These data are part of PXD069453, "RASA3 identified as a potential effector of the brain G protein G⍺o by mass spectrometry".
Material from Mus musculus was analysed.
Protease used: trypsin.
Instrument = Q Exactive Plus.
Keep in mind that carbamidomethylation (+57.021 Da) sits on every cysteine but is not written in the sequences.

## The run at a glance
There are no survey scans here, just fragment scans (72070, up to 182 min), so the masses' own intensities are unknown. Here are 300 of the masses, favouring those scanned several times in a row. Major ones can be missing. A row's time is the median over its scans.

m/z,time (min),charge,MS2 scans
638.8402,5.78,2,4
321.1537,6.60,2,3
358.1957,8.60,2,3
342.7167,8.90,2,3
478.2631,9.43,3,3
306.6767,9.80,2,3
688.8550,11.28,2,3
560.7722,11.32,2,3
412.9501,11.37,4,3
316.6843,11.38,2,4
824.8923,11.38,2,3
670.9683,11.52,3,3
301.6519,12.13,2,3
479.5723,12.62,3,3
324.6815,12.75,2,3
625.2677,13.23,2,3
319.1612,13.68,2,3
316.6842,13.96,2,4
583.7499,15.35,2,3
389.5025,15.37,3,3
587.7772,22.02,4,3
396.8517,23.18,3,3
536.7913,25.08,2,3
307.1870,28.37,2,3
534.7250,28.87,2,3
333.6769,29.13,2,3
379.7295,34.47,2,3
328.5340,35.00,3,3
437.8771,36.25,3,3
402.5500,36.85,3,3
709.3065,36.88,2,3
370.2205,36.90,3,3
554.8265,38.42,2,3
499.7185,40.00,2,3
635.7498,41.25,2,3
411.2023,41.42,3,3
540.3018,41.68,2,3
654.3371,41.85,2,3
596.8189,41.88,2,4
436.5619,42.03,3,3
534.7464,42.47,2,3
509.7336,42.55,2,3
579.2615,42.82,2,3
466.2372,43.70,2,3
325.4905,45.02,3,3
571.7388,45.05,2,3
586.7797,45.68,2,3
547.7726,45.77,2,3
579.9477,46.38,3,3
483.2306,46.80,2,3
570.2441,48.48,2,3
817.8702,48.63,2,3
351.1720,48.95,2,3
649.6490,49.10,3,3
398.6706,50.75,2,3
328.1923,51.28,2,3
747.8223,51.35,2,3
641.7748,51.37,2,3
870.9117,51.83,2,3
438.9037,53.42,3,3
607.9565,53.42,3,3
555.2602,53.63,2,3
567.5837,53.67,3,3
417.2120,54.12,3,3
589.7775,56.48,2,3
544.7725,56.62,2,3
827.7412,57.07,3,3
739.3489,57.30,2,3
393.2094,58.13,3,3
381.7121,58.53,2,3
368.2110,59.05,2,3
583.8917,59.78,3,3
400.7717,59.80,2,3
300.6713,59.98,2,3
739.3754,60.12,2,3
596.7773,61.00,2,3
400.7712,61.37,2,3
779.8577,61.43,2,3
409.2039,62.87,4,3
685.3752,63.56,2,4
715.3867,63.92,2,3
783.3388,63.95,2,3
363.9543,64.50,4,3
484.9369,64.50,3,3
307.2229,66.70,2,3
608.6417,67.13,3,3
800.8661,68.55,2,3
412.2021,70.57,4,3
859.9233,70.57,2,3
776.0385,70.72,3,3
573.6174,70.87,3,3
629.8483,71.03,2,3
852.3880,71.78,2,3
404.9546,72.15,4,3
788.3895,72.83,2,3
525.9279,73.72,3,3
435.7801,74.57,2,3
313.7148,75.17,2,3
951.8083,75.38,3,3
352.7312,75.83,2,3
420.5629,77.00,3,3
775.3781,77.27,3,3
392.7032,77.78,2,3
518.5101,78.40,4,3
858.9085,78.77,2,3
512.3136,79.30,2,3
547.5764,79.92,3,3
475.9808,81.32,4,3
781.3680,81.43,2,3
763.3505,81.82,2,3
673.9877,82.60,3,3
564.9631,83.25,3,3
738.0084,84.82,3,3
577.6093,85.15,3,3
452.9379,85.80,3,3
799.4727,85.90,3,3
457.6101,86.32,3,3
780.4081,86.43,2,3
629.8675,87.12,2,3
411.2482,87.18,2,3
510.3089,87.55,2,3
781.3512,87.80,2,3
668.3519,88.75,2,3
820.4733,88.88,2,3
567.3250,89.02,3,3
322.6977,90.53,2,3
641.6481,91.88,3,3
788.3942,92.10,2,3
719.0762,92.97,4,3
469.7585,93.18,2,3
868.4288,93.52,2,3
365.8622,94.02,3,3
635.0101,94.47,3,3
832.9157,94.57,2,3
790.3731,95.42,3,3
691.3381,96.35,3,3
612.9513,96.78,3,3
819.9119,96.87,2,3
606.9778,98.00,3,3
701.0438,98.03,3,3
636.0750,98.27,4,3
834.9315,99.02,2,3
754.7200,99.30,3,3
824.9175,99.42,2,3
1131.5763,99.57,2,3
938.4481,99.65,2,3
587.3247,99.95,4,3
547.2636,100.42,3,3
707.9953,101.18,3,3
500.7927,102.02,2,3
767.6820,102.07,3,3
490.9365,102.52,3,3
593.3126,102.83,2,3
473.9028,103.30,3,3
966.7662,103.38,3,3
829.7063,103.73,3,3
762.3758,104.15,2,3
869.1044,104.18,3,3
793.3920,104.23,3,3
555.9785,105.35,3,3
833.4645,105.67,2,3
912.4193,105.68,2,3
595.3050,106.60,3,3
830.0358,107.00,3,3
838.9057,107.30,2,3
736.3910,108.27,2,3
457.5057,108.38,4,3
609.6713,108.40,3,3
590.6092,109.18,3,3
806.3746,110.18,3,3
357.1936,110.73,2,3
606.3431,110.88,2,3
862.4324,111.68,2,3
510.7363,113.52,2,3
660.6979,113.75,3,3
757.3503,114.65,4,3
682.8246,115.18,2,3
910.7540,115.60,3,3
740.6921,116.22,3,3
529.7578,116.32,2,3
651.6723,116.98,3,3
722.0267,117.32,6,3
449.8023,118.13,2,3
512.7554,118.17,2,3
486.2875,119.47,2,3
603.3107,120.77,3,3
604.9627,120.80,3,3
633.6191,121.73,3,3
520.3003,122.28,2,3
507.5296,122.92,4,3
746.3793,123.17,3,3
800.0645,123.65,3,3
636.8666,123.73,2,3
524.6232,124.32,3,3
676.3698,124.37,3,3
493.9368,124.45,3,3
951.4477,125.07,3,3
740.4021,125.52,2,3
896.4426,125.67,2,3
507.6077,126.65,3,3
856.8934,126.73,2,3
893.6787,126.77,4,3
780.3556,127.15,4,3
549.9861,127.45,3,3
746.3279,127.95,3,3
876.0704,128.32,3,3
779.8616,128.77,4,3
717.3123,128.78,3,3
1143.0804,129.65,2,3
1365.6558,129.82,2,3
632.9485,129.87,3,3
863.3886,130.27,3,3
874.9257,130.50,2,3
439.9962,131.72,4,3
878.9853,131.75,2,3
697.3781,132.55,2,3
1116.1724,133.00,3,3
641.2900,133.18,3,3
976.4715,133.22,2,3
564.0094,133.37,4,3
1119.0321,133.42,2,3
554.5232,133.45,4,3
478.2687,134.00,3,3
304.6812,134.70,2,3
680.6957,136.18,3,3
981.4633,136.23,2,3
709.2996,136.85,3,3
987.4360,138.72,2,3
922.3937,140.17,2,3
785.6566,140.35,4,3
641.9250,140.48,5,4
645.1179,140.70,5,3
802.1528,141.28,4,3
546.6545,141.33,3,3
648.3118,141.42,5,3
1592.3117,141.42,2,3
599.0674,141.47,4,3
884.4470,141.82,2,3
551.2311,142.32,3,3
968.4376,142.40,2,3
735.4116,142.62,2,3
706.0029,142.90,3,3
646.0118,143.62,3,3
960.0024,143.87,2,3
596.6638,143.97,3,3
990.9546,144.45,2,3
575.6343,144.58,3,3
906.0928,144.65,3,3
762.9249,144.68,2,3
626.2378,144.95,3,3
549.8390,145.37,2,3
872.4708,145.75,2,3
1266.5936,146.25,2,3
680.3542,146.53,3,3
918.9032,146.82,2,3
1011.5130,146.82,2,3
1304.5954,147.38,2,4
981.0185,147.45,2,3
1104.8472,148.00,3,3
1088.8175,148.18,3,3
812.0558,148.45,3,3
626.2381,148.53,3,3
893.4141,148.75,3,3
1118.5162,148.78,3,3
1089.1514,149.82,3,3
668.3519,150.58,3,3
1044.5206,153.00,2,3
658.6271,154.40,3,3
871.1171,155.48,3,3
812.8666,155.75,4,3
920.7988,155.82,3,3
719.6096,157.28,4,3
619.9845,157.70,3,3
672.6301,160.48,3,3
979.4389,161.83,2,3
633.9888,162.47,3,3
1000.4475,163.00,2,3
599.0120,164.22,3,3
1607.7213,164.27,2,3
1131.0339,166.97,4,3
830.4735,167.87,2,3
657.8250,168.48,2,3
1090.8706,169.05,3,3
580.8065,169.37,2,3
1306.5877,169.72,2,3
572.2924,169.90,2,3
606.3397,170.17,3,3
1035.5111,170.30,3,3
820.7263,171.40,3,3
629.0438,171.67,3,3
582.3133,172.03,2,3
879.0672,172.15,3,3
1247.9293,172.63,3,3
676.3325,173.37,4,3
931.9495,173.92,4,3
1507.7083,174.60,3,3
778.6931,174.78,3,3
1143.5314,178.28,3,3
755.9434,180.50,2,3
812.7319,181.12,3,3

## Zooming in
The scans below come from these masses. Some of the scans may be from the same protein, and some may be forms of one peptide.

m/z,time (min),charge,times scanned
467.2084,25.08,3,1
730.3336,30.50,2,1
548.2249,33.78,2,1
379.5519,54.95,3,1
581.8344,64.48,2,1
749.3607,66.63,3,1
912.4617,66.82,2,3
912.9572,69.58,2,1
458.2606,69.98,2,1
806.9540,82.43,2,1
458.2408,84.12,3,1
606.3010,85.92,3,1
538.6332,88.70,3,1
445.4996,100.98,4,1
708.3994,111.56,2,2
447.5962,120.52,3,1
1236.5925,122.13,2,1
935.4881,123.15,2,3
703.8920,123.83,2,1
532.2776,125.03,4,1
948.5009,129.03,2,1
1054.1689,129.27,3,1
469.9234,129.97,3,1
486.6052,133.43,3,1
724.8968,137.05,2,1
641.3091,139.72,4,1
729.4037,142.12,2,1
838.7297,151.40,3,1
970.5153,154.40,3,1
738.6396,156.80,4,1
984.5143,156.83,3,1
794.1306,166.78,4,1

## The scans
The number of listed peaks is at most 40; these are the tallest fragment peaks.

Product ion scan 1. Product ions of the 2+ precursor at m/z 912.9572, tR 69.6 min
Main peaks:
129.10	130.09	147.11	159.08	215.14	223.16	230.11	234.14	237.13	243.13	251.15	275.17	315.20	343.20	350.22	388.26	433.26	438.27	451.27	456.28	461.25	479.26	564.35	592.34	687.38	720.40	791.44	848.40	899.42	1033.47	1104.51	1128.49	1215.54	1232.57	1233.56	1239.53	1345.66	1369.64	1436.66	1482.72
Potential peptides:
1) SAALLLQNDHNADVQ(deam)SK - 0.70
2) SAALLLQNDHN(deam)ADVQSK - 0.25
The doubt is over which residue is modified.
Assigned peaks (best match): 129.10 (y1-H2O) | 130.09 (y1-NH3) | 147.11 (y1) | 159.08 (b2) | 230.11 (b3) | 234.14 (y2) | 315.20 (a4) | 343.20 (b4) | 438.27 (b5-H2O) | 456.28 (b5) | 899.42 (y8) | 1128.49 (y10) | 1239.53 (y11-NH3) | 1345.66 (b13-H2O) | 1369.64 (y12) | 1482.72 (y13)

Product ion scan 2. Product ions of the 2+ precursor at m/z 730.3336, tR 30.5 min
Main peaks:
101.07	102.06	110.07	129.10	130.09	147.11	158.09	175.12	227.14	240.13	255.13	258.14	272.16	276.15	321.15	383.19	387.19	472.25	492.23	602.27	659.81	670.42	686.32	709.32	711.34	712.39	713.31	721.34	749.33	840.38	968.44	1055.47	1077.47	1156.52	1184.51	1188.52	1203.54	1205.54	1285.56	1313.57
Potential peptides:
1) (+26)-DLQGRDEQSEEK - 0.90
Assigned peaks: 101.07 (Q immonium) | 102.06 (E immonium) | 129.10 (y1-H2O) | 130.09 (y1-NH3) | 147.11 (y1) | 227.14 (a2) | 255.13 (b2) | 258.14 (y2-H2O) | 276.15 (y2) | 383.19 (b3) | 387.19 (y3-H2O) | 492.23 (y4) | 602.27 (y5-H2O) | 659.81 (y11(2+)) | 711.34 (b6) | 721.34 (prec-H2O(2+)) | 749.33 (y6) | 840.38 (b7) | 968.44 (b8) | 1055.47 (b9) | 1077.47 (y9) | 1156.52 (a10) | 1184.51 (b10) | 1188.52 (y10-NH3) | 1205.54 (y10) | 1285.56 (a11) | 1313.57 (b11)

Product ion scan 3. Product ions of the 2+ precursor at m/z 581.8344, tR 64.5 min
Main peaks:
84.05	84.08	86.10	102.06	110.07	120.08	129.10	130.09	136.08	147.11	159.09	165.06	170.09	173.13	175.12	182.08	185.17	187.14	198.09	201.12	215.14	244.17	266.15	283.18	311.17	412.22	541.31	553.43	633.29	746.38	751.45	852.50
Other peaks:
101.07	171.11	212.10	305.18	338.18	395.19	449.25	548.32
Potential peptides:
1) (+26)-NGITPLHVASK - 0.75
Assigned peaks: 84.08 (K-NH3 immonium) | 86.10 (L/I immonium) | 110.07 (H immonium) | 129.10 (y1-H2O) | 130.09 (y1-NH3) | 147.11 (y1) | 170.09 (a2) | 171.11 (internal-GI) | 187.14 (internal-IT-CO) | 198.09 (b2) | 215.14 (internal-IT) | 283.18 (a3) | 305.18 (y3) | 311.17 (b3) | 395.19 (b4-NH3) | 412.22 (b4) | 449.25 (internal-TPLH) | 541.31 (y5) | 751.45 (y7) | 852.50 (y8)

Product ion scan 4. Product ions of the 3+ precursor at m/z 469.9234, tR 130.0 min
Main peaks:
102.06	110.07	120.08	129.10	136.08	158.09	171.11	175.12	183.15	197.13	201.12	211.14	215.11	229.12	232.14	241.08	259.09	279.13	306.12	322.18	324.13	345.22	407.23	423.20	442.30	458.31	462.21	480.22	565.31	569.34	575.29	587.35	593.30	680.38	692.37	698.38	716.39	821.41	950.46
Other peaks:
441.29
Potential peptides:
1) EGHVGLVQ(deam)ELLGR - 0.99
Assigned peaks: 102.06 (a1) | 110.07 (H immonium) | 158.09 (y1-NH3) | 171.11 (internal-GL) | 175.12 (y1) | 201.12 (internal-VQ(deam)-CO) | 215.11 (y2-NH3) | 229.12 (internal-VQ(deam)) | 232.14 (y2) | 241.08 (internal-Q(deam)E-H2O) | 259.09 (internal-Q(deam)E) | 306.12 (b3-H2O) | 324.13 (b3) | 345.22 (y3) | 423.20 (b4) | 458.31 (y4) | 462.21 (b5-H2O) | 480.22 (b5) | 565.31 (a6) | 569.34 (y5-H2O) | 575.29 (b6-H2O) | 587.35 (y5) | 593.30 (b6) | 692.37 (b7) | 698.38 (y6-H2O) | 716.39 (y6) | 821.41 (b8) | 950.46 (b9)

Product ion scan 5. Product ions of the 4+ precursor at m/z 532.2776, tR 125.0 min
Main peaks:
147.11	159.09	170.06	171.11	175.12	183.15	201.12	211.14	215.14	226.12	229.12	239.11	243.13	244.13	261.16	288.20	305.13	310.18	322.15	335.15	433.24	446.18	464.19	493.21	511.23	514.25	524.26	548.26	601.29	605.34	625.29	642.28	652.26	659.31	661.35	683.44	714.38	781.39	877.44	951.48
Potential peptides:
1) (ac)-KLEMDLKDLEAHIDTANK - 0.40
Assigned peaks: 147.11 (y1) | 171.11 (b1) | 244.13 (y2-NH3) | 261.16 (y2) | 433.24 (y4) | 548.26 (y5) | 642.28 (b5-NH3) | 659.31 (b5) | 661.35 (y6) | 781.39 (y7-NH3)

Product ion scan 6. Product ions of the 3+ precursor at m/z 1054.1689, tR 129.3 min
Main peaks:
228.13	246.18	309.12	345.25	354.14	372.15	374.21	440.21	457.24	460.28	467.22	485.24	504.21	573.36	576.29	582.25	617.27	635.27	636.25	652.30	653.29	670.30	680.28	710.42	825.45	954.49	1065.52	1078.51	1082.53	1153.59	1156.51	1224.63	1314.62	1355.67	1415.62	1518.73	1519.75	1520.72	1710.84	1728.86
Potential peptides:
1) EGANINAQSQNGFTPLYMAAQEN(deam)HIDVVK - 0.99
Assigned peaks: 228.13 (internal-NI) | 246.18 (y2) | 345.25 (y3) | 354.14 (b4-H2O) | 372.15 (b4) | 374.21 (internal-PLY) | 457.24 (a5) | 460.28 (y4) | 467.22 (b5-H2O) | 485.24 (b5) | 573.36 (y5) | 582.25 (b6-NH3) | 652.30 (b7-H2O) | 653.29 (b7-NH3) | 670.30 (b7) | 710.42 (y6) | 825.45 (y7) | 954.49 (y8) | 1065.52 (y9-NH3) | 1082.53 (y9) | 1153.59 (y10) | 1224.63 (y11) | 1355.67 (y12) | 1415.62 (b14-NH3) | 1518.73 (y13) | 1710.84 (y15-H2O) | 1728.86 (y15)

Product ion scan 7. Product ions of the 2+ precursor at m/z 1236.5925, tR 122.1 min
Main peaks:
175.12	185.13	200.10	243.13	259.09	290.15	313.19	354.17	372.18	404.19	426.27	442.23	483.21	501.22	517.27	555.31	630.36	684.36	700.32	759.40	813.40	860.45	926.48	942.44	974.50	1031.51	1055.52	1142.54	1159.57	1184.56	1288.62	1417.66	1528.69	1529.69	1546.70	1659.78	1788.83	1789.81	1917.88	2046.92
Potential peptides:
1) IAQLEEELEEEQGNTELINDR - 0.99
Assigned peaks: 175.12 (y1) | 185.13 (b2) | 200.10 (internal-AQ) | 243.13 (internal-LE) | 259.09 (internal-EE) | 290.15 (y2) | 313.19 (b3) | 354.17 (internal-LEE-H2O) | 372.18 (internal-LEE) | 404.19 (y3) | 426.27 (b4) | 442.23 (internal-AQLE) | 501.22 (internal-LEEE) | 517.27 (y4) | 555.31 (b5) | 630.36 (y5) | 684.36 (b6) | 700.32 (y12-H2O(2+)) | 759.40 (y6) | 813.40 (b7) | 860.45 (y7) | 926.48 (b8) | 974.50 (y8) | 1031.51 (y9) | 1055.52 (b9) | 1142.54 (y10-NH3) | 1159.57 (y10) | 1184.56 (b10) | 1288.62 (y11) | 1417.66 (y12) | 1528.69 (y13-H2O) | 1529.69 (y13-H2O 13C) | 1546.70 (y13) | 1659.78 (y14) | 1788.83 (y15) | 1917.88 (y16) | 2046.92 (y17)

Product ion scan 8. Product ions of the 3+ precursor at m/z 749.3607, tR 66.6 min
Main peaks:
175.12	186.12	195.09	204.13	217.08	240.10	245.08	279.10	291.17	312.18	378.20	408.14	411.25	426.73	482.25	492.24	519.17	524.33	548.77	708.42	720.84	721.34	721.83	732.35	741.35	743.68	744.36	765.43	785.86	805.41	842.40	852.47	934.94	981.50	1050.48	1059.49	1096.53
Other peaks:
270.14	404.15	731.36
Potential peptides:
1) RQ(deam)AQQERDELADEIANSSGK - 0.30
2) RQAQQ(deam)ERDELADEIANSSGK - 0.30
3) RQAQ(deam)QERDELADEIANSSGK - 0.25
The doubt is over which residue is modified.
Assigned peaks (best match): 186.12 (y2-H2O) | 204.13 (y2) | 291.17 (y3) | 378.20 (y4) | 492.24 (y5) | 721.34 (b12(2+)) | 743.68 (prec-NH3(3+)) | 744.36 (y14-NH3(2+)) | 785.86 (b13(2+)) | 805.41 (y8) | 842.40 (b14(2+)) | 934.94 (b16(2+)) | 1050.48 (b19(2+))

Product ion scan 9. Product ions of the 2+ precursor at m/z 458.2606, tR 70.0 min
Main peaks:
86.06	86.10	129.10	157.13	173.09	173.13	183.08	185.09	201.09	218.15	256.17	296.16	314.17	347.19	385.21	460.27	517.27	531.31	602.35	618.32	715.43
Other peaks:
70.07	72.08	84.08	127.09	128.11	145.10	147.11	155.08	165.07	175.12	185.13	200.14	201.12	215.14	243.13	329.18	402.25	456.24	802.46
Potential peptides:
1) (ac)-ASIAALEAK - 0.90
Assigned peaks: 84.08 (K-NH3 immonium) | 86.06 (a1) | 86.10 (L/I immonium) | 129.10 (y1-H2O) | 147.11 (y1) | 157.13 (internal-IA-CO) | 173.09 (a2) | 183.08 (b2-H2O) | 185.13 (internal-IA) | 200.14 (y2-H2O) | 201.09 (b2) | 201.12 (y2-NH3) | 215.14 (internal-LE-CO) | 218.15 (y2) | 243.13 (internal-LE) | 256.17 (internal-IAA) | 296.16 (b3-H2O) | 314.17 (b3) | 329.18 (y3-H2O) | 347.19 (y3) | 385.21 (b4) | 456.24 (b5) | 460.27 (y4) | 531.31 (y5) | 602.35 (y6) | 715.43 (y7) | 802.46 (y8)

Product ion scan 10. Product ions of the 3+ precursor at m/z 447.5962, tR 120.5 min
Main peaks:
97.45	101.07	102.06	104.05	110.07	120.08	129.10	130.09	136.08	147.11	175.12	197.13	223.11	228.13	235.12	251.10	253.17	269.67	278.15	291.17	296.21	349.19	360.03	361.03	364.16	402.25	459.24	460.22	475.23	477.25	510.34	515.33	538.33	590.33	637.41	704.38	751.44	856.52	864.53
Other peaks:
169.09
Potential peptides:
1) (+26)-LRLEVNLQAMK - 0.75
Assigned peaks: 101.07 (Q immonium) | 102.06 (E immonium) | 104.05 (M immonium) | 129.10 (y1-H2O) | 130.09 (y1-NH3) | 147.11 (y1) | 228.13 (internal-NL) | 269.67 (b4(2+)) | 278.15 (y2) | 296.21 (b2) | 349.19 (y3) | 459.24 (y4-H2O) | 460.22 (y4-NH3) | 477.25 (y4) | 510.34 (a4) | 538.33 (b4) | 590.33 (y5) | 637.41 (b5) | 704.38 (y6) | 751.44 (b6) | 864.53 (b7)

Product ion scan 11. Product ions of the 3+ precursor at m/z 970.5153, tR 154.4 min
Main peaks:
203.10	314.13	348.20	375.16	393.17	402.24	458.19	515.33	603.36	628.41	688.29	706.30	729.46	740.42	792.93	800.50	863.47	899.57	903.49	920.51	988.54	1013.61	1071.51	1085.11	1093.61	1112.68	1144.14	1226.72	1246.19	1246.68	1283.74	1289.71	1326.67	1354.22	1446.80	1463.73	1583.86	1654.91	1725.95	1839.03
Potential peptides:
1) TTESGFTPLHIAAHYGNVNVATLLLNR - 0.99
Assigned peaks: 203.10 (b2) | 314.13 (b3-H2O) | 348.20 (internal-PLH) | 393.17 (internal-SGFT) | 402.24 (y3) | 458.19 (b5-H2O) | 515.33 (y4) | 603.36 (internal-PLHIAA) | 628.41 (y5) | 706.30 (b7-H2O) | 729.46 (y6) | 800.50 (y7) | 863.47 (y16(2+)) | 899.57 (y8) | 988.54 (y18(2+)) | 1013.61 (y9) | 1071.51 (b10) | 1085.11 (y20-NH3(2+)) | 1093.61 (y20(2+)) | 1112.68 (y10) | 1144.14 (y21(2+)) | 1226.72 (y11) | 1246.19 (y23(2+)) | 1246.68 (y23(2+) 13C) | 1283.74 (y12) | 1289.71 (y24(2+)) | 1326.67 (b13) | 1354.22 (y25(2+)) | 1446.80 (y13) | 1463.73 (b14) | 1583.86 (y14) | 1654.91 (y15) | 1725.95 (y16) | 1839.03 (y17)

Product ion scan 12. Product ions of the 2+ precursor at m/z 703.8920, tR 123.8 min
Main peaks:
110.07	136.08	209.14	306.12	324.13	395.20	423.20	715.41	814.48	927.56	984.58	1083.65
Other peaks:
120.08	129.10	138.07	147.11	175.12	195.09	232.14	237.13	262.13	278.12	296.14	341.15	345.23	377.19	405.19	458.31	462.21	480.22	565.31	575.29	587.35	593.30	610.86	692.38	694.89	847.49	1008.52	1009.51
Relative to scan 4, this peptide measures about 0.98 Da lighter. Recurring here: scan 4's b5, b6, b7, y1, y2, y3, y4 and y5. Shifted by that mass: that scan's y6 to 715.41.
Potential peptides:
1) EGHVGLVQELLGR - 0.99
Assigned peaks: 110.07 (H immonium) | 175.12 (y1) | 195.09 (internal-GH) | 209.14 (internal-HV-CO) | 232.14 (y2) | 237.13 (internal-HV) | 296.14 (a3) | 306.12 (b3-H2O) | 324.13 (b3) | 345.23 (y3) | 395.20 (a4) | 405.19 (b4-H2O) | 423.20 (b4) | 458.31 (y4) | 462.21 (b5-H2O) | 480.22 (b5) | 565.31 (a6) | 575.29 (b6-H2O) | 587.35 (y5) | 593.30 (b6) | 610.86 (y11(2+)) | 692.38 (b7) | 694.89 (prec-H2O(2+)) | 715.41 (y6) | 814.48 (y7) | 927.56 (y8) | 984.58 (y9) | 1083.65 (y10)

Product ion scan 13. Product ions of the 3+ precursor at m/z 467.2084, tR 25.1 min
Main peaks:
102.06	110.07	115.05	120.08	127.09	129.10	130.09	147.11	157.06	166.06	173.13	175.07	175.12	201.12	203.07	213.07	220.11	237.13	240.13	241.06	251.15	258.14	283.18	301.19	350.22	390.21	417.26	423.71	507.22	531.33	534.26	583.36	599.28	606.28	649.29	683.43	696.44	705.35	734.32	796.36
Potential peptides:
1) SDSGEKFN(deam)GSSQR - 0.99
Assigned peaks: 102.06 (E immonium) | 120.08 (F immonium) | 175.07 (a2) | 175.12 (y1) | 203.07 (b2) | 390.21 (y3) | 534.26 (y5) | 599.28 (y11(2+)) | 649.29 (y6) | 796.36 (y7)

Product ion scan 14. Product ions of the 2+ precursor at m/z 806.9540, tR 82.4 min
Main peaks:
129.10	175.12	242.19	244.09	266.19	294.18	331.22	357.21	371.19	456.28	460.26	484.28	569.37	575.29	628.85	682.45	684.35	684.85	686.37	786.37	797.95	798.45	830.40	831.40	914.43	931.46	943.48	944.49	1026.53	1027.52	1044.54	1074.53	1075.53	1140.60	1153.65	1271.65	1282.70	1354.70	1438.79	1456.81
Potential peptides:
1) LKDVLLQVEDERR - 0.99
Assigned peaks: 175.12 (y1) | 242.19 (b2) | 331.22 (y2) | 357.21 (b3) | 456.28 (b4) | 460.26 (y3) | 569.37 (b5) | 575.29 (y4) | 628.85 (y10(2+)) | 682.45 (b6) | 686.37 (y11(2+)) | 786.37 (y6-NH3) | 797.95 (prec-H2O(2+)) | 798.45 (prec-NH3(2+)) | 914.43 (y7-NH3) | 931.46 (y7) | 1026.53 (y8-H2O) | 1027.52 (y8-NH3) | 1044.54 (y8) | 1140.60 (y9-NH3) | 1153.65 (b10) | 1282.70 (b11) | 1354.70 (y11-NH3) | 1438.79 (b12)

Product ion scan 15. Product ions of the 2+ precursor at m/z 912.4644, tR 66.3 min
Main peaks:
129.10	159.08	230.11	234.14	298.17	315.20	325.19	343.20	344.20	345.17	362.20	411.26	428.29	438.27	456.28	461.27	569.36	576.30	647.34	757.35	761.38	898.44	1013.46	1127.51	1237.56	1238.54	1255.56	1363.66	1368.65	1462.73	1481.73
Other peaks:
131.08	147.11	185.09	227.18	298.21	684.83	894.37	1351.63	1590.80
Potential peptides:
1) SAALLLQNDHNADVQSK - 0.99
Assigned peaks: 129.10 (y1-H2O) | 131.08 (a2) | 147.11 (y1) | 159.08 (b2) | 227.18 (internal-LL) | 230.11 (b3) | 234.14 (y2) | 298.21 (internal-ALL) | 315.20 (a4) | 325.19 (b4-H2O) | 343.20 (b4) | 344.20 (y3-H2O) | 345.17 (y3-NH3) | 362.20 (y3) | 428.29 (a5) | 438.27 (b5-H2O) | 456.28 (b5) | 461.27 (y4) | 569.36 (b6) | 576.30 (y5) | 647.34 (y6) | 684.83 (y12(2+)) | 761.38 (y7) | 898.44 (y8) | 1013.46 (y9) | 1127.51 (y10) | 1237.56 (y11-H2O) | 1238.54 (y11-NH3) | 1255.56 (y11) | 1351.63 (y12-NH3) | 1363.66 (b13) | 1368.65 (y12) | 1462.73 (b14) | 1481.73 (y13) | 1590.80 (b15)

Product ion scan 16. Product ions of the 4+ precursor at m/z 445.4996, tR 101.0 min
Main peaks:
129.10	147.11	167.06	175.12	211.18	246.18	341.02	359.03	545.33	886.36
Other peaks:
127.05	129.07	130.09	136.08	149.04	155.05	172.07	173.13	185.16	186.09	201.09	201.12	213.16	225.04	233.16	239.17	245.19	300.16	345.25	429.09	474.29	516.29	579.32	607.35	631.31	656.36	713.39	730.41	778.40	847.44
Potential peptides:
1) GNTALHIASLAGQAEVVK - 0.90
Assigned peaks: 129.10 (y1-H2O) | 130.09 (y1-NH3) | 147.11 (y1) | 155.05 (b2-NH3) | 172.07 (b2) | 173.13 (y3(2+)) | 246.18 (y2) | 300.16 (internal-AEV) | 345.25 (y3) | 474.29 (y4) | 516.29 (b11-H2O(2+)) | 545.33 (y5) | 656.36 (y6-NH3) | 713.39 (y7-NH3) | 730.41 (y7) | 847.44 (b9-H2O)

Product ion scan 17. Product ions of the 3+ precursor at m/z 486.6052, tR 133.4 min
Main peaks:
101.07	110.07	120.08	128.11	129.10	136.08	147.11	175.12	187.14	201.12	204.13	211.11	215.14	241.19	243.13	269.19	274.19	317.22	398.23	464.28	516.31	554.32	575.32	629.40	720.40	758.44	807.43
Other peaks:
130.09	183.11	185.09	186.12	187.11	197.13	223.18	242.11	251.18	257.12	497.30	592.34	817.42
Potential peptides:
1) (ac)-LIEVGPSGAQFLGK - 0.85
Assigned peaks: 101.07 (Q immonium) | 120.08 (F immonium) | 128.11 (a1) | 129.10 (y1-H2O) | 130.09 (y1-NH3) | 147.11 (y1) | 185.09 (internal-PS) | 186.12 (y2-H2O) | 187.11 (y2-NH3) | 204.13 (y2) | 215.14 (internal-IE-CO) | 241.19 (a2) | 242.11 (internal-GPS) | 243.13 (internal-IE) | 251.18 (b2-H2O) | 257.12 (internal-GAQ) | 269.19 (b2) | 317.22 (y3) | 398.23 (b3) | 464.28 (y4) | 497.30 (b4) | 554.32 (b5) | 575.32 (y5-NH3) | 592.34 (y5) | 720.40 (y7) | 807.43 (y8)

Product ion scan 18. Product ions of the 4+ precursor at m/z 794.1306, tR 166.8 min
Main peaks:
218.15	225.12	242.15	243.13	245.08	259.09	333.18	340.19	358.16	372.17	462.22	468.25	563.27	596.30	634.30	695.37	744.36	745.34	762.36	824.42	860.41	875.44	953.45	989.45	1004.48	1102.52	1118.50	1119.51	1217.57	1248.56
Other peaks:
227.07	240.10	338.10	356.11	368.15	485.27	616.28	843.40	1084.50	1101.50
Potential peptides:
1) (+26)-ALEQQVEEMKTQLEELEDELQATEDAK - 0.90
Assigned peaks: 218.15 (y2) | 225.12 (internal-LE-H2O) | 227.07 (internal-ED-H2O) | 242.15 (internal-QL) | 243.13 (internal-LE) | 245.08 (internal-ED) | 259.09 (internal-EE) | 333.18 (y3) | 340.19 (b3) | 358.16 (internal-VEE) | 372.17 (internal-LEE) | 462.22 (y4) | 468.25 (b4) | 563.27 (y5) | 596.30 (b5) | 634.30 (y6) | 695.37 (b6) | 744.36 (y7-H2O) | 745.34 (y7-NH3) | 762.36 (y7) | 824.42 (b7) | 875.44 (y8) | 953.45 (b8) | 1004.48 (y9) | 1084.50 (b9) | 1101.50 (y10-H2O) | 1102.52 (y19-NH3(2+)) | 1119.51 (y10) | 1248.56 (y11)

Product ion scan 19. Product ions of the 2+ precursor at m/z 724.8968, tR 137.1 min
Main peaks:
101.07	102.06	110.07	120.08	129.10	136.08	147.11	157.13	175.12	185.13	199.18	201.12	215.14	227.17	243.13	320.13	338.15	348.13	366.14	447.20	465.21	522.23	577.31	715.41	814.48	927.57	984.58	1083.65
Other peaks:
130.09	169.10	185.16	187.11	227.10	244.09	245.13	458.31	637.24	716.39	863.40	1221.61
Relative to scan 12, this peptide measures about 42.01 Da heavier. The peaks in common include scan 12's y1, y4, y6, y7, y8, y9 and y10. Shifted by that mass: that scan's b3 to 366.14, b4 to 465.21, b5 to 522.23.
Potential peptides:
1) (ac)-EGHVGLVQELLGR - 0.85
Assigned peaks: 101.07 (Q immonium) | 102.06 (E immonium) | 110.07 (H immonium) | 175.12 (y1) | 199.18 (internal-LL-CO) | 215.14 (internal-EL-CO) | 227.17 (internal-LL) | 243.13 (internal-EL) | 338.15 (a3) | 348.13 (b3-H2O) | 366.14 (b3) | 447.20 (b4-H2O) | 458.31 (y4) | 465.21 (b4) | 522.23 (b5) | 715.41 (y6) | 814.48 (y7) | 927.57 (y8) | 984.58 (y9) | 1083.65 (y10)

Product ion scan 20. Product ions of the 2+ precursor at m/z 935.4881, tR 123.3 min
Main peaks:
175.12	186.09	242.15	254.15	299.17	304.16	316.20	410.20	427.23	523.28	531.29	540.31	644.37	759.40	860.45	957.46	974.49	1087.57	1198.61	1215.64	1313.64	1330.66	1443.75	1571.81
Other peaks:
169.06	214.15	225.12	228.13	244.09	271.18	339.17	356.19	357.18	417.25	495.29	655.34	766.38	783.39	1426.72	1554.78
Potential peptides:
1) ANLQIDQINTDLNLER - 0.99
Assigned peaks: 169.06 (b2-NH3) | 175.12 (y1) | 186.09 (b2) | 214.15 (internal-LQ-CO) | 228.13 (internal-NL) | 242.15 (internal-LQ) | 244.09 (internal-DQ) | 271.18 (a3) | 299.17 (b3) | 304.16 (y2) | 356.19 (internal-NLQ) | 357.18 (internal-QID) | 410.20 (b4-NH3) | 417.25 (y3) | 427.23 (b4) | 523.28 (b5-NH3) | 531.29 (y4) | 540.31 (b5) | 644.37 (y5) | 655.34 (b6) | 759.40 (y6) | 766.38 (b7-NH3) | 783.39 (b7) | 860.45 (y7) | 957.46 (y8-NH3) | 974.49 (y8) | 1087.57 (y9) | 1198.61 (y10-NH3) | 1215.64 (y10) | 1313.64 (y11-NH3) | 1330.66 (y11) | 1426.72 (y12-NH3) | 1443.75 (y12) | 1554.78 (y13-NH3) | 1571.81 (y13)

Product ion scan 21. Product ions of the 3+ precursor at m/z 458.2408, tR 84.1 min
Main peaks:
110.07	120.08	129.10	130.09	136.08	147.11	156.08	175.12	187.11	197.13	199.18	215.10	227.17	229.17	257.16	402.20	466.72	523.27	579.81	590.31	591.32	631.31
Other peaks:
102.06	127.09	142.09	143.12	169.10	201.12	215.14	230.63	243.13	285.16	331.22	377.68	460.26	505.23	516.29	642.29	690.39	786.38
Against scan 14, this peptide measures about 240.19 Da lighter. Shared peaks include that scan's y1, y2 and y3.
Potential peptides:
1) DVLLQ(deam)VEDERR - 0.99
Assigned peaks: 102.06 (E immonium) | 175.12 (y1) | 187.11 (a2) | 199.18 (internal-LL-CO) | 215.10 (b2) | 215.14 (internal-LQ(deam)-CO) | 227.17 (internal-LL) | 230.63 (y3(2+)) | 243.13 (internal-LQ(deam)) | 331.22 (y2) | 402.20 (y6(2+)) | 460.26 (y3) | 466.72 (y7(2+)) | 523.27 (y8(2+)) | 579.81 (y9(2+)) | 786.38 (y6-NH3)

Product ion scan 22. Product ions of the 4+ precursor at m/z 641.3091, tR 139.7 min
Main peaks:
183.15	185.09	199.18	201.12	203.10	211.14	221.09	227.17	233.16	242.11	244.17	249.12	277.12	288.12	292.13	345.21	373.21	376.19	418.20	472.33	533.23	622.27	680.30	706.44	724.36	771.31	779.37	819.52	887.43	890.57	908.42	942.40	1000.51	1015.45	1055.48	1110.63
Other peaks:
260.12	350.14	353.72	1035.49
Potential peptides:
1) KIEIDN(deam)GDELTADFLYDEVHPK - 0.50
Assigned peaks: 244.17 (y2) | 724.36 (y6) | 887.43 (y7) | 1000.51 (y8) | 1015.45 (b9)

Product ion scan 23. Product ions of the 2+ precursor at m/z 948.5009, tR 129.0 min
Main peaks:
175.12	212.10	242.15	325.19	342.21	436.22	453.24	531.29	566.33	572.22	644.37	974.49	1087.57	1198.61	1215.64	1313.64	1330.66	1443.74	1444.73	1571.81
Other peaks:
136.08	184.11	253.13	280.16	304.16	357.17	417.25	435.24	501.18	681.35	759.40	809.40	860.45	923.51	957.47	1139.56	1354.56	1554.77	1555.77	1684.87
Against scan 20, this peptide measures about 26.03 Da heavier. Shared peaks include scan 20's y6, y7, y8, y9, y10, y11, y12 and y13. Moved by the same mass: scan 20's b4 to 453.24, b5 to 566.33, b7 to 809.40.
Potential peptides:
1) (+26)-ANLQIDQINTDLNLER - 0.85
Assigned peaks: 175.12 (y1) | 184.11 (a2) | 212.10 (b2) | 242.15 (internal-LQ) | 304.16 (y2) | 325.19 (b3) | 357.17 (internal-QID) | 417.25 (y3) | 435.24 (b4-H2O) | 436.22 (b4-NH3) | 453.24 (b4) | 531.29 (y4) | 566.33 (b5) | 644.37 (y5) | 681.35 (b6) | 759.40 (y6) | 809.40 (b7) | 860.45 (y7) | 957.47 (y8-NH3) | 974.49 (y8) | 1087.57 (y9) | 1198.61 (y10-NH3) | 1215.64 (y10) | 1313.64 (y11-NH3) | 1330.66 (y11) | 1443.74 (y12) | 1554.77 (y13-NH3) | 1555.77 (y13-NH3 13C) | 1571.81 (y13) | 1684.87 (y14)

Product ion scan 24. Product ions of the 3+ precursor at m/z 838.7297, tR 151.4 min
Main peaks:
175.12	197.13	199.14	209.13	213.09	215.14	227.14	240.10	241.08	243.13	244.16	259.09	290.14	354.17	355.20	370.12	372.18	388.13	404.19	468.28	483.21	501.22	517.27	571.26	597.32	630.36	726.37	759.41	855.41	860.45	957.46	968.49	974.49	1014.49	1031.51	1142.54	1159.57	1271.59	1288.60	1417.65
Compared with scan 7, this peptide measures about 42.00 Da heavier. Shared peaks include that scan's y5, y6, y7, y8, y9, y10, y11 and y12. Shifted by that mass: that scan's b4 to 468.28, b5 to 597.32, b6 to 726.37, b7 to 855.41, b8 to 968.49.
Potential peptides:
1) (ac)-IAQLEEELEEEQGNTELINDR - 0.85
Assigned peaks: 175.12 (y1) | 199.14 (a2) | 209.13 (b2-H2O) | 215.14 (internal-LE-CO) | 227.14 (b2) | 241.08 (internal-EE-H2O) | 243.13 (internal-LE) | 259.09 (internal-EE) | 290.14 (y2) | 354.17 (internal-LEE-H2O) | 355.20 (b3) | 372.18 (internal-LEE) | 404.19 (y3) | 468.28 (b4) | 501.22 (internal-LEEE) | 517.27 (y4) | 597.32 (b5) | 630.36 (y5) | 726.37 (b6) | 759.41 (y6) | 855.41 (b7) | 860.45 (y7) | 957.46 (y8-NH3) | 968.49 (b8) | 974.49 (y8) | 1014.49 (y9-NH3) | 1031.51 (y9) | 1142.54 (y10-NH3) | 1159.57 (y10) | 1271.59 (y11-NH3) | 1288.60 (y11) | 1417.65 (y12)

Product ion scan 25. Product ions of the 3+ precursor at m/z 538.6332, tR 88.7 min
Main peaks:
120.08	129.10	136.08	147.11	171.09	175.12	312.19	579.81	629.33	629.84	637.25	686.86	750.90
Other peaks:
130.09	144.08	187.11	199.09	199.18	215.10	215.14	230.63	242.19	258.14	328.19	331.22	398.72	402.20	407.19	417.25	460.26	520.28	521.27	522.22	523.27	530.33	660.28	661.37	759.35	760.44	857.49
Relative to scan 14, the neutral mass is about 0.98 Da heavier. Shared peaks include that scan's b2, y1, y2 and y3. Shifted by that mass, divided by the ion's charge: that scan's y11(2+) to 686.86.
Potential peptides:
1) LKDVLLQ(deam)VEDERR - 0.95
Assigned peaks: 175.12 (y1) | 230.63 (y3(2+)) | 242.19 (b2) | 331.22 (y2) | 402.20 (y6(2+)) | 460.26 (y3) | 579.81 (y9(2+)) | 686.86 (y11(2+)) | 750.90 (y12(2+))

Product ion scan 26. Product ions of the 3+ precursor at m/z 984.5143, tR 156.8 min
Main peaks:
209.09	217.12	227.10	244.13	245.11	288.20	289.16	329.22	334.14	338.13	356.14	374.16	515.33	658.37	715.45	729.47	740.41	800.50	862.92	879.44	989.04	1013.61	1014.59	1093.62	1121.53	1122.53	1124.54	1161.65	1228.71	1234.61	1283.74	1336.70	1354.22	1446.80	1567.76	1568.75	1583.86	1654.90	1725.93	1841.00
Relative to scan 11, this peptide measures about 42.00 Da heavier. The peaks in common include scan 11's y9, y12, y13, y14, y15, y16, y20(2+) and y25(2+).
Potential peptides:
1) (ac)-TTESGFTPLHIAAHYGNVNVATLLLNR - 0.90
Assigned peaks: 217.12 (a2) | 227.10 (b2-H2O) | 245.11 (b2) | 289.16 (y2) | 356.14 (b3-H2O) | 374.16 (b3) | 515.33 (y4) | 729.47 (y6) | 800.50 (y7) | 1013.61 (y9) | 1093.62 (y20(2+)) | 1283.74 (y12) | 1354.22 (y25(2+)) | 1446.80 (y13) | 1583.86 (y14) | 1654.90 (y15) | 1725.93 (y16)

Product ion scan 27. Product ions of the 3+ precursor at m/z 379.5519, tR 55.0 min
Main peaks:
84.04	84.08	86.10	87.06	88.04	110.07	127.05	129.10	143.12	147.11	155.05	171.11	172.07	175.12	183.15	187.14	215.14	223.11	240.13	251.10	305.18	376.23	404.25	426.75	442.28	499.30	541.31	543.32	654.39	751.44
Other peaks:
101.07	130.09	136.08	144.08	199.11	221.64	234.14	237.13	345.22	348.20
Potential peptides:
1) NGITPLHVASK - 0.99
Assigned peaks: 84.08 (K-NH3 immonium) | 86.10 (L/I immonium) | 87.06 (a1) | 110.07 (H immonium) | 129.10 (y1-H2O) | 130.09 (y1-NH3) | 144.08 (a2) | 147.11 (y1) | 155.05 (b2-NH3) | 172.07 (b2) | 234.14 (y2) | 305.18 (y3) | 348.20 (internal-PLH) | 376.23 (y7(2+)) | 404.25 (y4) | 426.75 (y8(2+)) | 541.31 (y5) | 654.39 (y6) | 751.44 (y7)

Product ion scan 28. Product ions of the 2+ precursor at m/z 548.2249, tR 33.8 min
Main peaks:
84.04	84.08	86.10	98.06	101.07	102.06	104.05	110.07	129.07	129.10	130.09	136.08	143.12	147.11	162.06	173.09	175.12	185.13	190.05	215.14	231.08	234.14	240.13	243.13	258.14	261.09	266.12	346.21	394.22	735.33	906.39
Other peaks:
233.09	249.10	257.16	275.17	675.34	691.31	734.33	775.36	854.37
Potential peptides:
1) (ac)-M(ox)MNEDAAQK - 0.98
Assigned peaks: 84.04 (E-H2O immonium) | 84.08 (K-NH3 immonium) | 101.07 (Q immonium) | 102.06 (E immonium) | 104.05 (M immonium) | 129.10 (y1-H2O) | 130.09 (y1-NH3) | 147.11 (y1) | 162.06 (a1) | 190.05 (b1) | 257.16 (y2-H2O) | 258.14 (y2-NH3) | 275.17 (y2) | 346.21 (y3) | 775.36 (y7) | 906.39 (y8)

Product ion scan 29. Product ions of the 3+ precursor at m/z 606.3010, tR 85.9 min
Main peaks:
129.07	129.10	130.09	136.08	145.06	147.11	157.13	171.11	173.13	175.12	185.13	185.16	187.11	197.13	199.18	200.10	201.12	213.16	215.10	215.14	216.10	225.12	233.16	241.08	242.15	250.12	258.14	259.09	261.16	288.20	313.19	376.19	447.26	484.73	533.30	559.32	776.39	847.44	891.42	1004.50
Potential peptides:
1) IAQLEEQ(deam)LDNETKER - 0.80
2) IAQLEEQLDNETKER with an M+1 precursor - 0.10
Either deamidation, or the instrument picked a heavier isotope.
Assigned peaks (best match): 157.13 (a2) | 175.12 (y1) | 185.13 (b2) | 313.19 (b3) | 533.30 (y4) | 776.39 (y6) | 891.42 (y7) | 1004.50 (y8)

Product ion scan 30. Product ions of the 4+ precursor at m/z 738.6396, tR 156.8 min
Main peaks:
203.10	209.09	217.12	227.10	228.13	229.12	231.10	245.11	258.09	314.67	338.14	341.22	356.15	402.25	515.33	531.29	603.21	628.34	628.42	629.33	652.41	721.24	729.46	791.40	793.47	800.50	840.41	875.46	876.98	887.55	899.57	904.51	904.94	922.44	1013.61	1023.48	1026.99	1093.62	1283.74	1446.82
Potential peptides:
1) (ac)-TTESGFTPLHIAAHYGNVNVATLLLNR - 0.40
Assigned peaks: 217.12 (a2) | 227.10 (b2-H2O) | 228.13 (internal-LN) | 245.11 (b2) | 341.22 (internal-LLN) | 356.15 (b3-H2O) | 402.25 (y3) | 515.33 (y4) | 628.42 (y5) | 729.46 (y6) | 800.50 (y7) | 899.57 (y8) | 1013.61 (y9) | 1026.99 (b19(2+)) | 1093.62 (y20(2+)) | 1283.74 (y12) | 1446.82 (y13)

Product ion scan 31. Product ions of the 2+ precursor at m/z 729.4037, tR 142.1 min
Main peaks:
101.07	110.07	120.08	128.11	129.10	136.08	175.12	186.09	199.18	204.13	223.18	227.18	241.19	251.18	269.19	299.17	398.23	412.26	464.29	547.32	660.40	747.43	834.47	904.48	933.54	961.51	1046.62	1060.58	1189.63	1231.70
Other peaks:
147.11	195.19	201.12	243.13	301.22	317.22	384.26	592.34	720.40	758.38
The same neutral mass as scan 17, at another charge, but 9 min later. The peaks in common include that scan's b2, b3, y1, y2, y3, y4, y5 and y7.
Potential peptides:
1) (ac)-LIEVGPSGAQFLGK - 0.80
Assigned peaks: 101.07 (Q immonium) | 120.08 (F immonium) | 128.11 (a1) | 129.10 (y1-H2O) | 147.11 (y1) | 204.13 (y2) | 241.19 (a2) | 243.13 (internal-IE) | 251.18 (b2-H2O) | 269.19 (b2) | 317.22 (y3) | 398.23 (b3) | 464.29 (y4) | 592.34 (y5) | 720.40 (y7) | 904.48 (y9) | 961.51 (y10) | 1060.58 (y11) | 1189.63 (y12)

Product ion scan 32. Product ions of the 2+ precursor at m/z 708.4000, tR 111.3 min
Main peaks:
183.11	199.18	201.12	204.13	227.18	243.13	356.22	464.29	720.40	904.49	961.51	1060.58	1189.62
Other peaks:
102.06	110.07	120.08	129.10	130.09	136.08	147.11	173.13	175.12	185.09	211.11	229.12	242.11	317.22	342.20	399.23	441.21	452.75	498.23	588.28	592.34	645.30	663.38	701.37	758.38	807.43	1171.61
Relative to scan 17, the neutral mass is about 42.01 Da lighter. Shared peaks include scan 17's y1, y2, y3, y4, y5, y7 and y8. Shifted by that mass: scan 17's b2 to 227.18, b3 to 356.22.
Potential peptides:
1) LIEVGPSGAQFLGK - 0.99
Assigned peaks: 102.06 (E immonium) | 120.08 (F immonium) | 129.10 (y1-H2O) | 130.09 (y1-NH3) | 147.11 (y1) | 185.09 (internal-PS) | 199.18 (a2) | 201.12 (internal-EV-CO) | 204.13 (y2) | 211.11 (internal-EV-H2O) | 227.18 (b2) | 229.12 (internal-EV) | 242.11 (internal-GPS) | 243.13 (internal-IE) | 317.22 (y3) | 342.20 (internal-IEV) | 356.22 (b3) | 399.23 (internal-IEVG) | 441.21 (internal-PSGAQ) | 452.75 (y9(2+)) | 464.29 (y4) | 588.28 (internal-PSGAQF) | 592.34 (y5) | 663.38 (y6) | 720.40 (y7) | 807.43 (y8) | 904.49 (y9) | 961.51 (y10) | 1060.58 (y11) | 1171.61 (y12-H2O) | 1189.62 (y12)

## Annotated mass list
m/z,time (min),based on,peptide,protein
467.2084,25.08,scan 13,SDSGEKFN(deam)GSSQR,Ank2
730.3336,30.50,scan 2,(+26)-DLQGRDEQSEEK,Myh9
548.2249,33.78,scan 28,(ac)-M(ox)MNEDAAQK,Ank2
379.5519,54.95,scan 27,NGITPLHVASK,Ank2
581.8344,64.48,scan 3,(+26)-NGITPLHVASK (uncertain),"Ank2, if the peptide is right"
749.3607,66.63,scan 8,RQ(deam)AQQERDELADEIANSSGK (site uncertain),Myh9
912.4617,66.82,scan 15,SAALLLQNDHNADVQSK,Ank2
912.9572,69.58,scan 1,SAALLLQNDHNADVQ(deam)SK (site uncertain),Ank2
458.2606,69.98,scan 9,(ac)-ASIAALEAK,Myh9
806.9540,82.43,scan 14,LKDVLLQVEDERR,Myh9
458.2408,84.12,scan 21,DVLLQ(deam)VEDERR,Myh9
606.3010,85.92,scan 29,IAQLEEQ(deam)LDNETKER (uncertain),Myh9
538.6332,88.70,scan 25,LKDVLLQ(deam)VEDERR,Myh9
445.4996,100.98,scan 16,GNTALHIASLAGQAEVVK,Ank2 (or a close relative)
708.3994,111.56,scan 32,LIEVGPSGAQFLGK,a variant or close relative of Ank2
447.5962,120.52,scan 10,(+26)-LRLEVNLQAMK (uncertain),"Myh9, if the peptide is right"
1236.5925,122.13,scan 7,IAQLEEELEEEQGNTELINDR,Myh9
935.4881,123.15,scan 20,ANLQIDQINTDLNLER,Myh9
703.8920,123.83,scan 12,EGHVGLVQELLGR,Ank2
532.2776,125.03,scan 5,(ac)-KLEMDLKDLEAHIDTANK (only a guess),"Myh9, if the peptide is right"
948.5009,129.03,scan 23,(+26)-ANLQIDQINTDLNLER,Myh9
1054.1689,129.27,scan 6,EGANINAQSQNGFTPLYMAAQEN(deam)HIDVVK,Ank2
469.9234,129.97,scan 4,EGHVGLVQ(deam)ELLGR,Ank2
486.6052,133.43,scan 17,(ac)-LIEVGPSGAQFLGK,a variant or close relative of Ank2
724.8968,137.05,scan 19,(ac)-EGHVGLVQELLGR,Ank2
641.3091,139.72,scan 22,KIEIDN(deam)GDELTADFLYDEVHPK (uncertain),"Twf1, if the peptide is right"
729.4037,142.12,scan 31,(ac)-LIEVGPSGAQFLGK (uncertain),"a variant or close relative of Ank2, if the peptide is right"
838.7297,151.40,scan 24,(ac)-IAQLEEELEEEQGNTELINDR,Myh9
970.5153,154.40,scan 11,TTESGFTPLHIAAHYGNVNVATLLLNR,Ank2
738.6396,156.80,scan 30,(ac)-TTESGFTPLHIAAHYGNVNVATLLLNR (only a guess),"Ank2, if the peptide is right"
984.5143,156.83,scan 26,(ac)-TTESGFTPLHIAAHYGNVNVATLLLNR,Ank2
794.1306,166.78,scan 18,(+26)-ALEQQVEEMKTQLEELEDELQATEDAK,Myh9

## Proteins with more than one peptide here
- Scans 1, 4, 6, 11, 12, 13, 15, 16, 17, 19, 26, 27, 28 and 32: 9 peptides of Ankyrin-2 (Ank2, Q8C8R3) or of its close relatives. Scans 3, 30 and 31 may belong here too.
- Scans 2, 7, 8, 9, 14, 18, 20, 21, 23, 24, 25 and 29: 9 peptides of Myosin-9 (Myh9, Q8VDD5). These scans cover residues 1529-1555, 1572-1583, 1697-1716, 1731-1751, 1755-1770, 1807-1830 and 1844-1856 of its 1960 residues. Scans 5 and 10 may belong here too.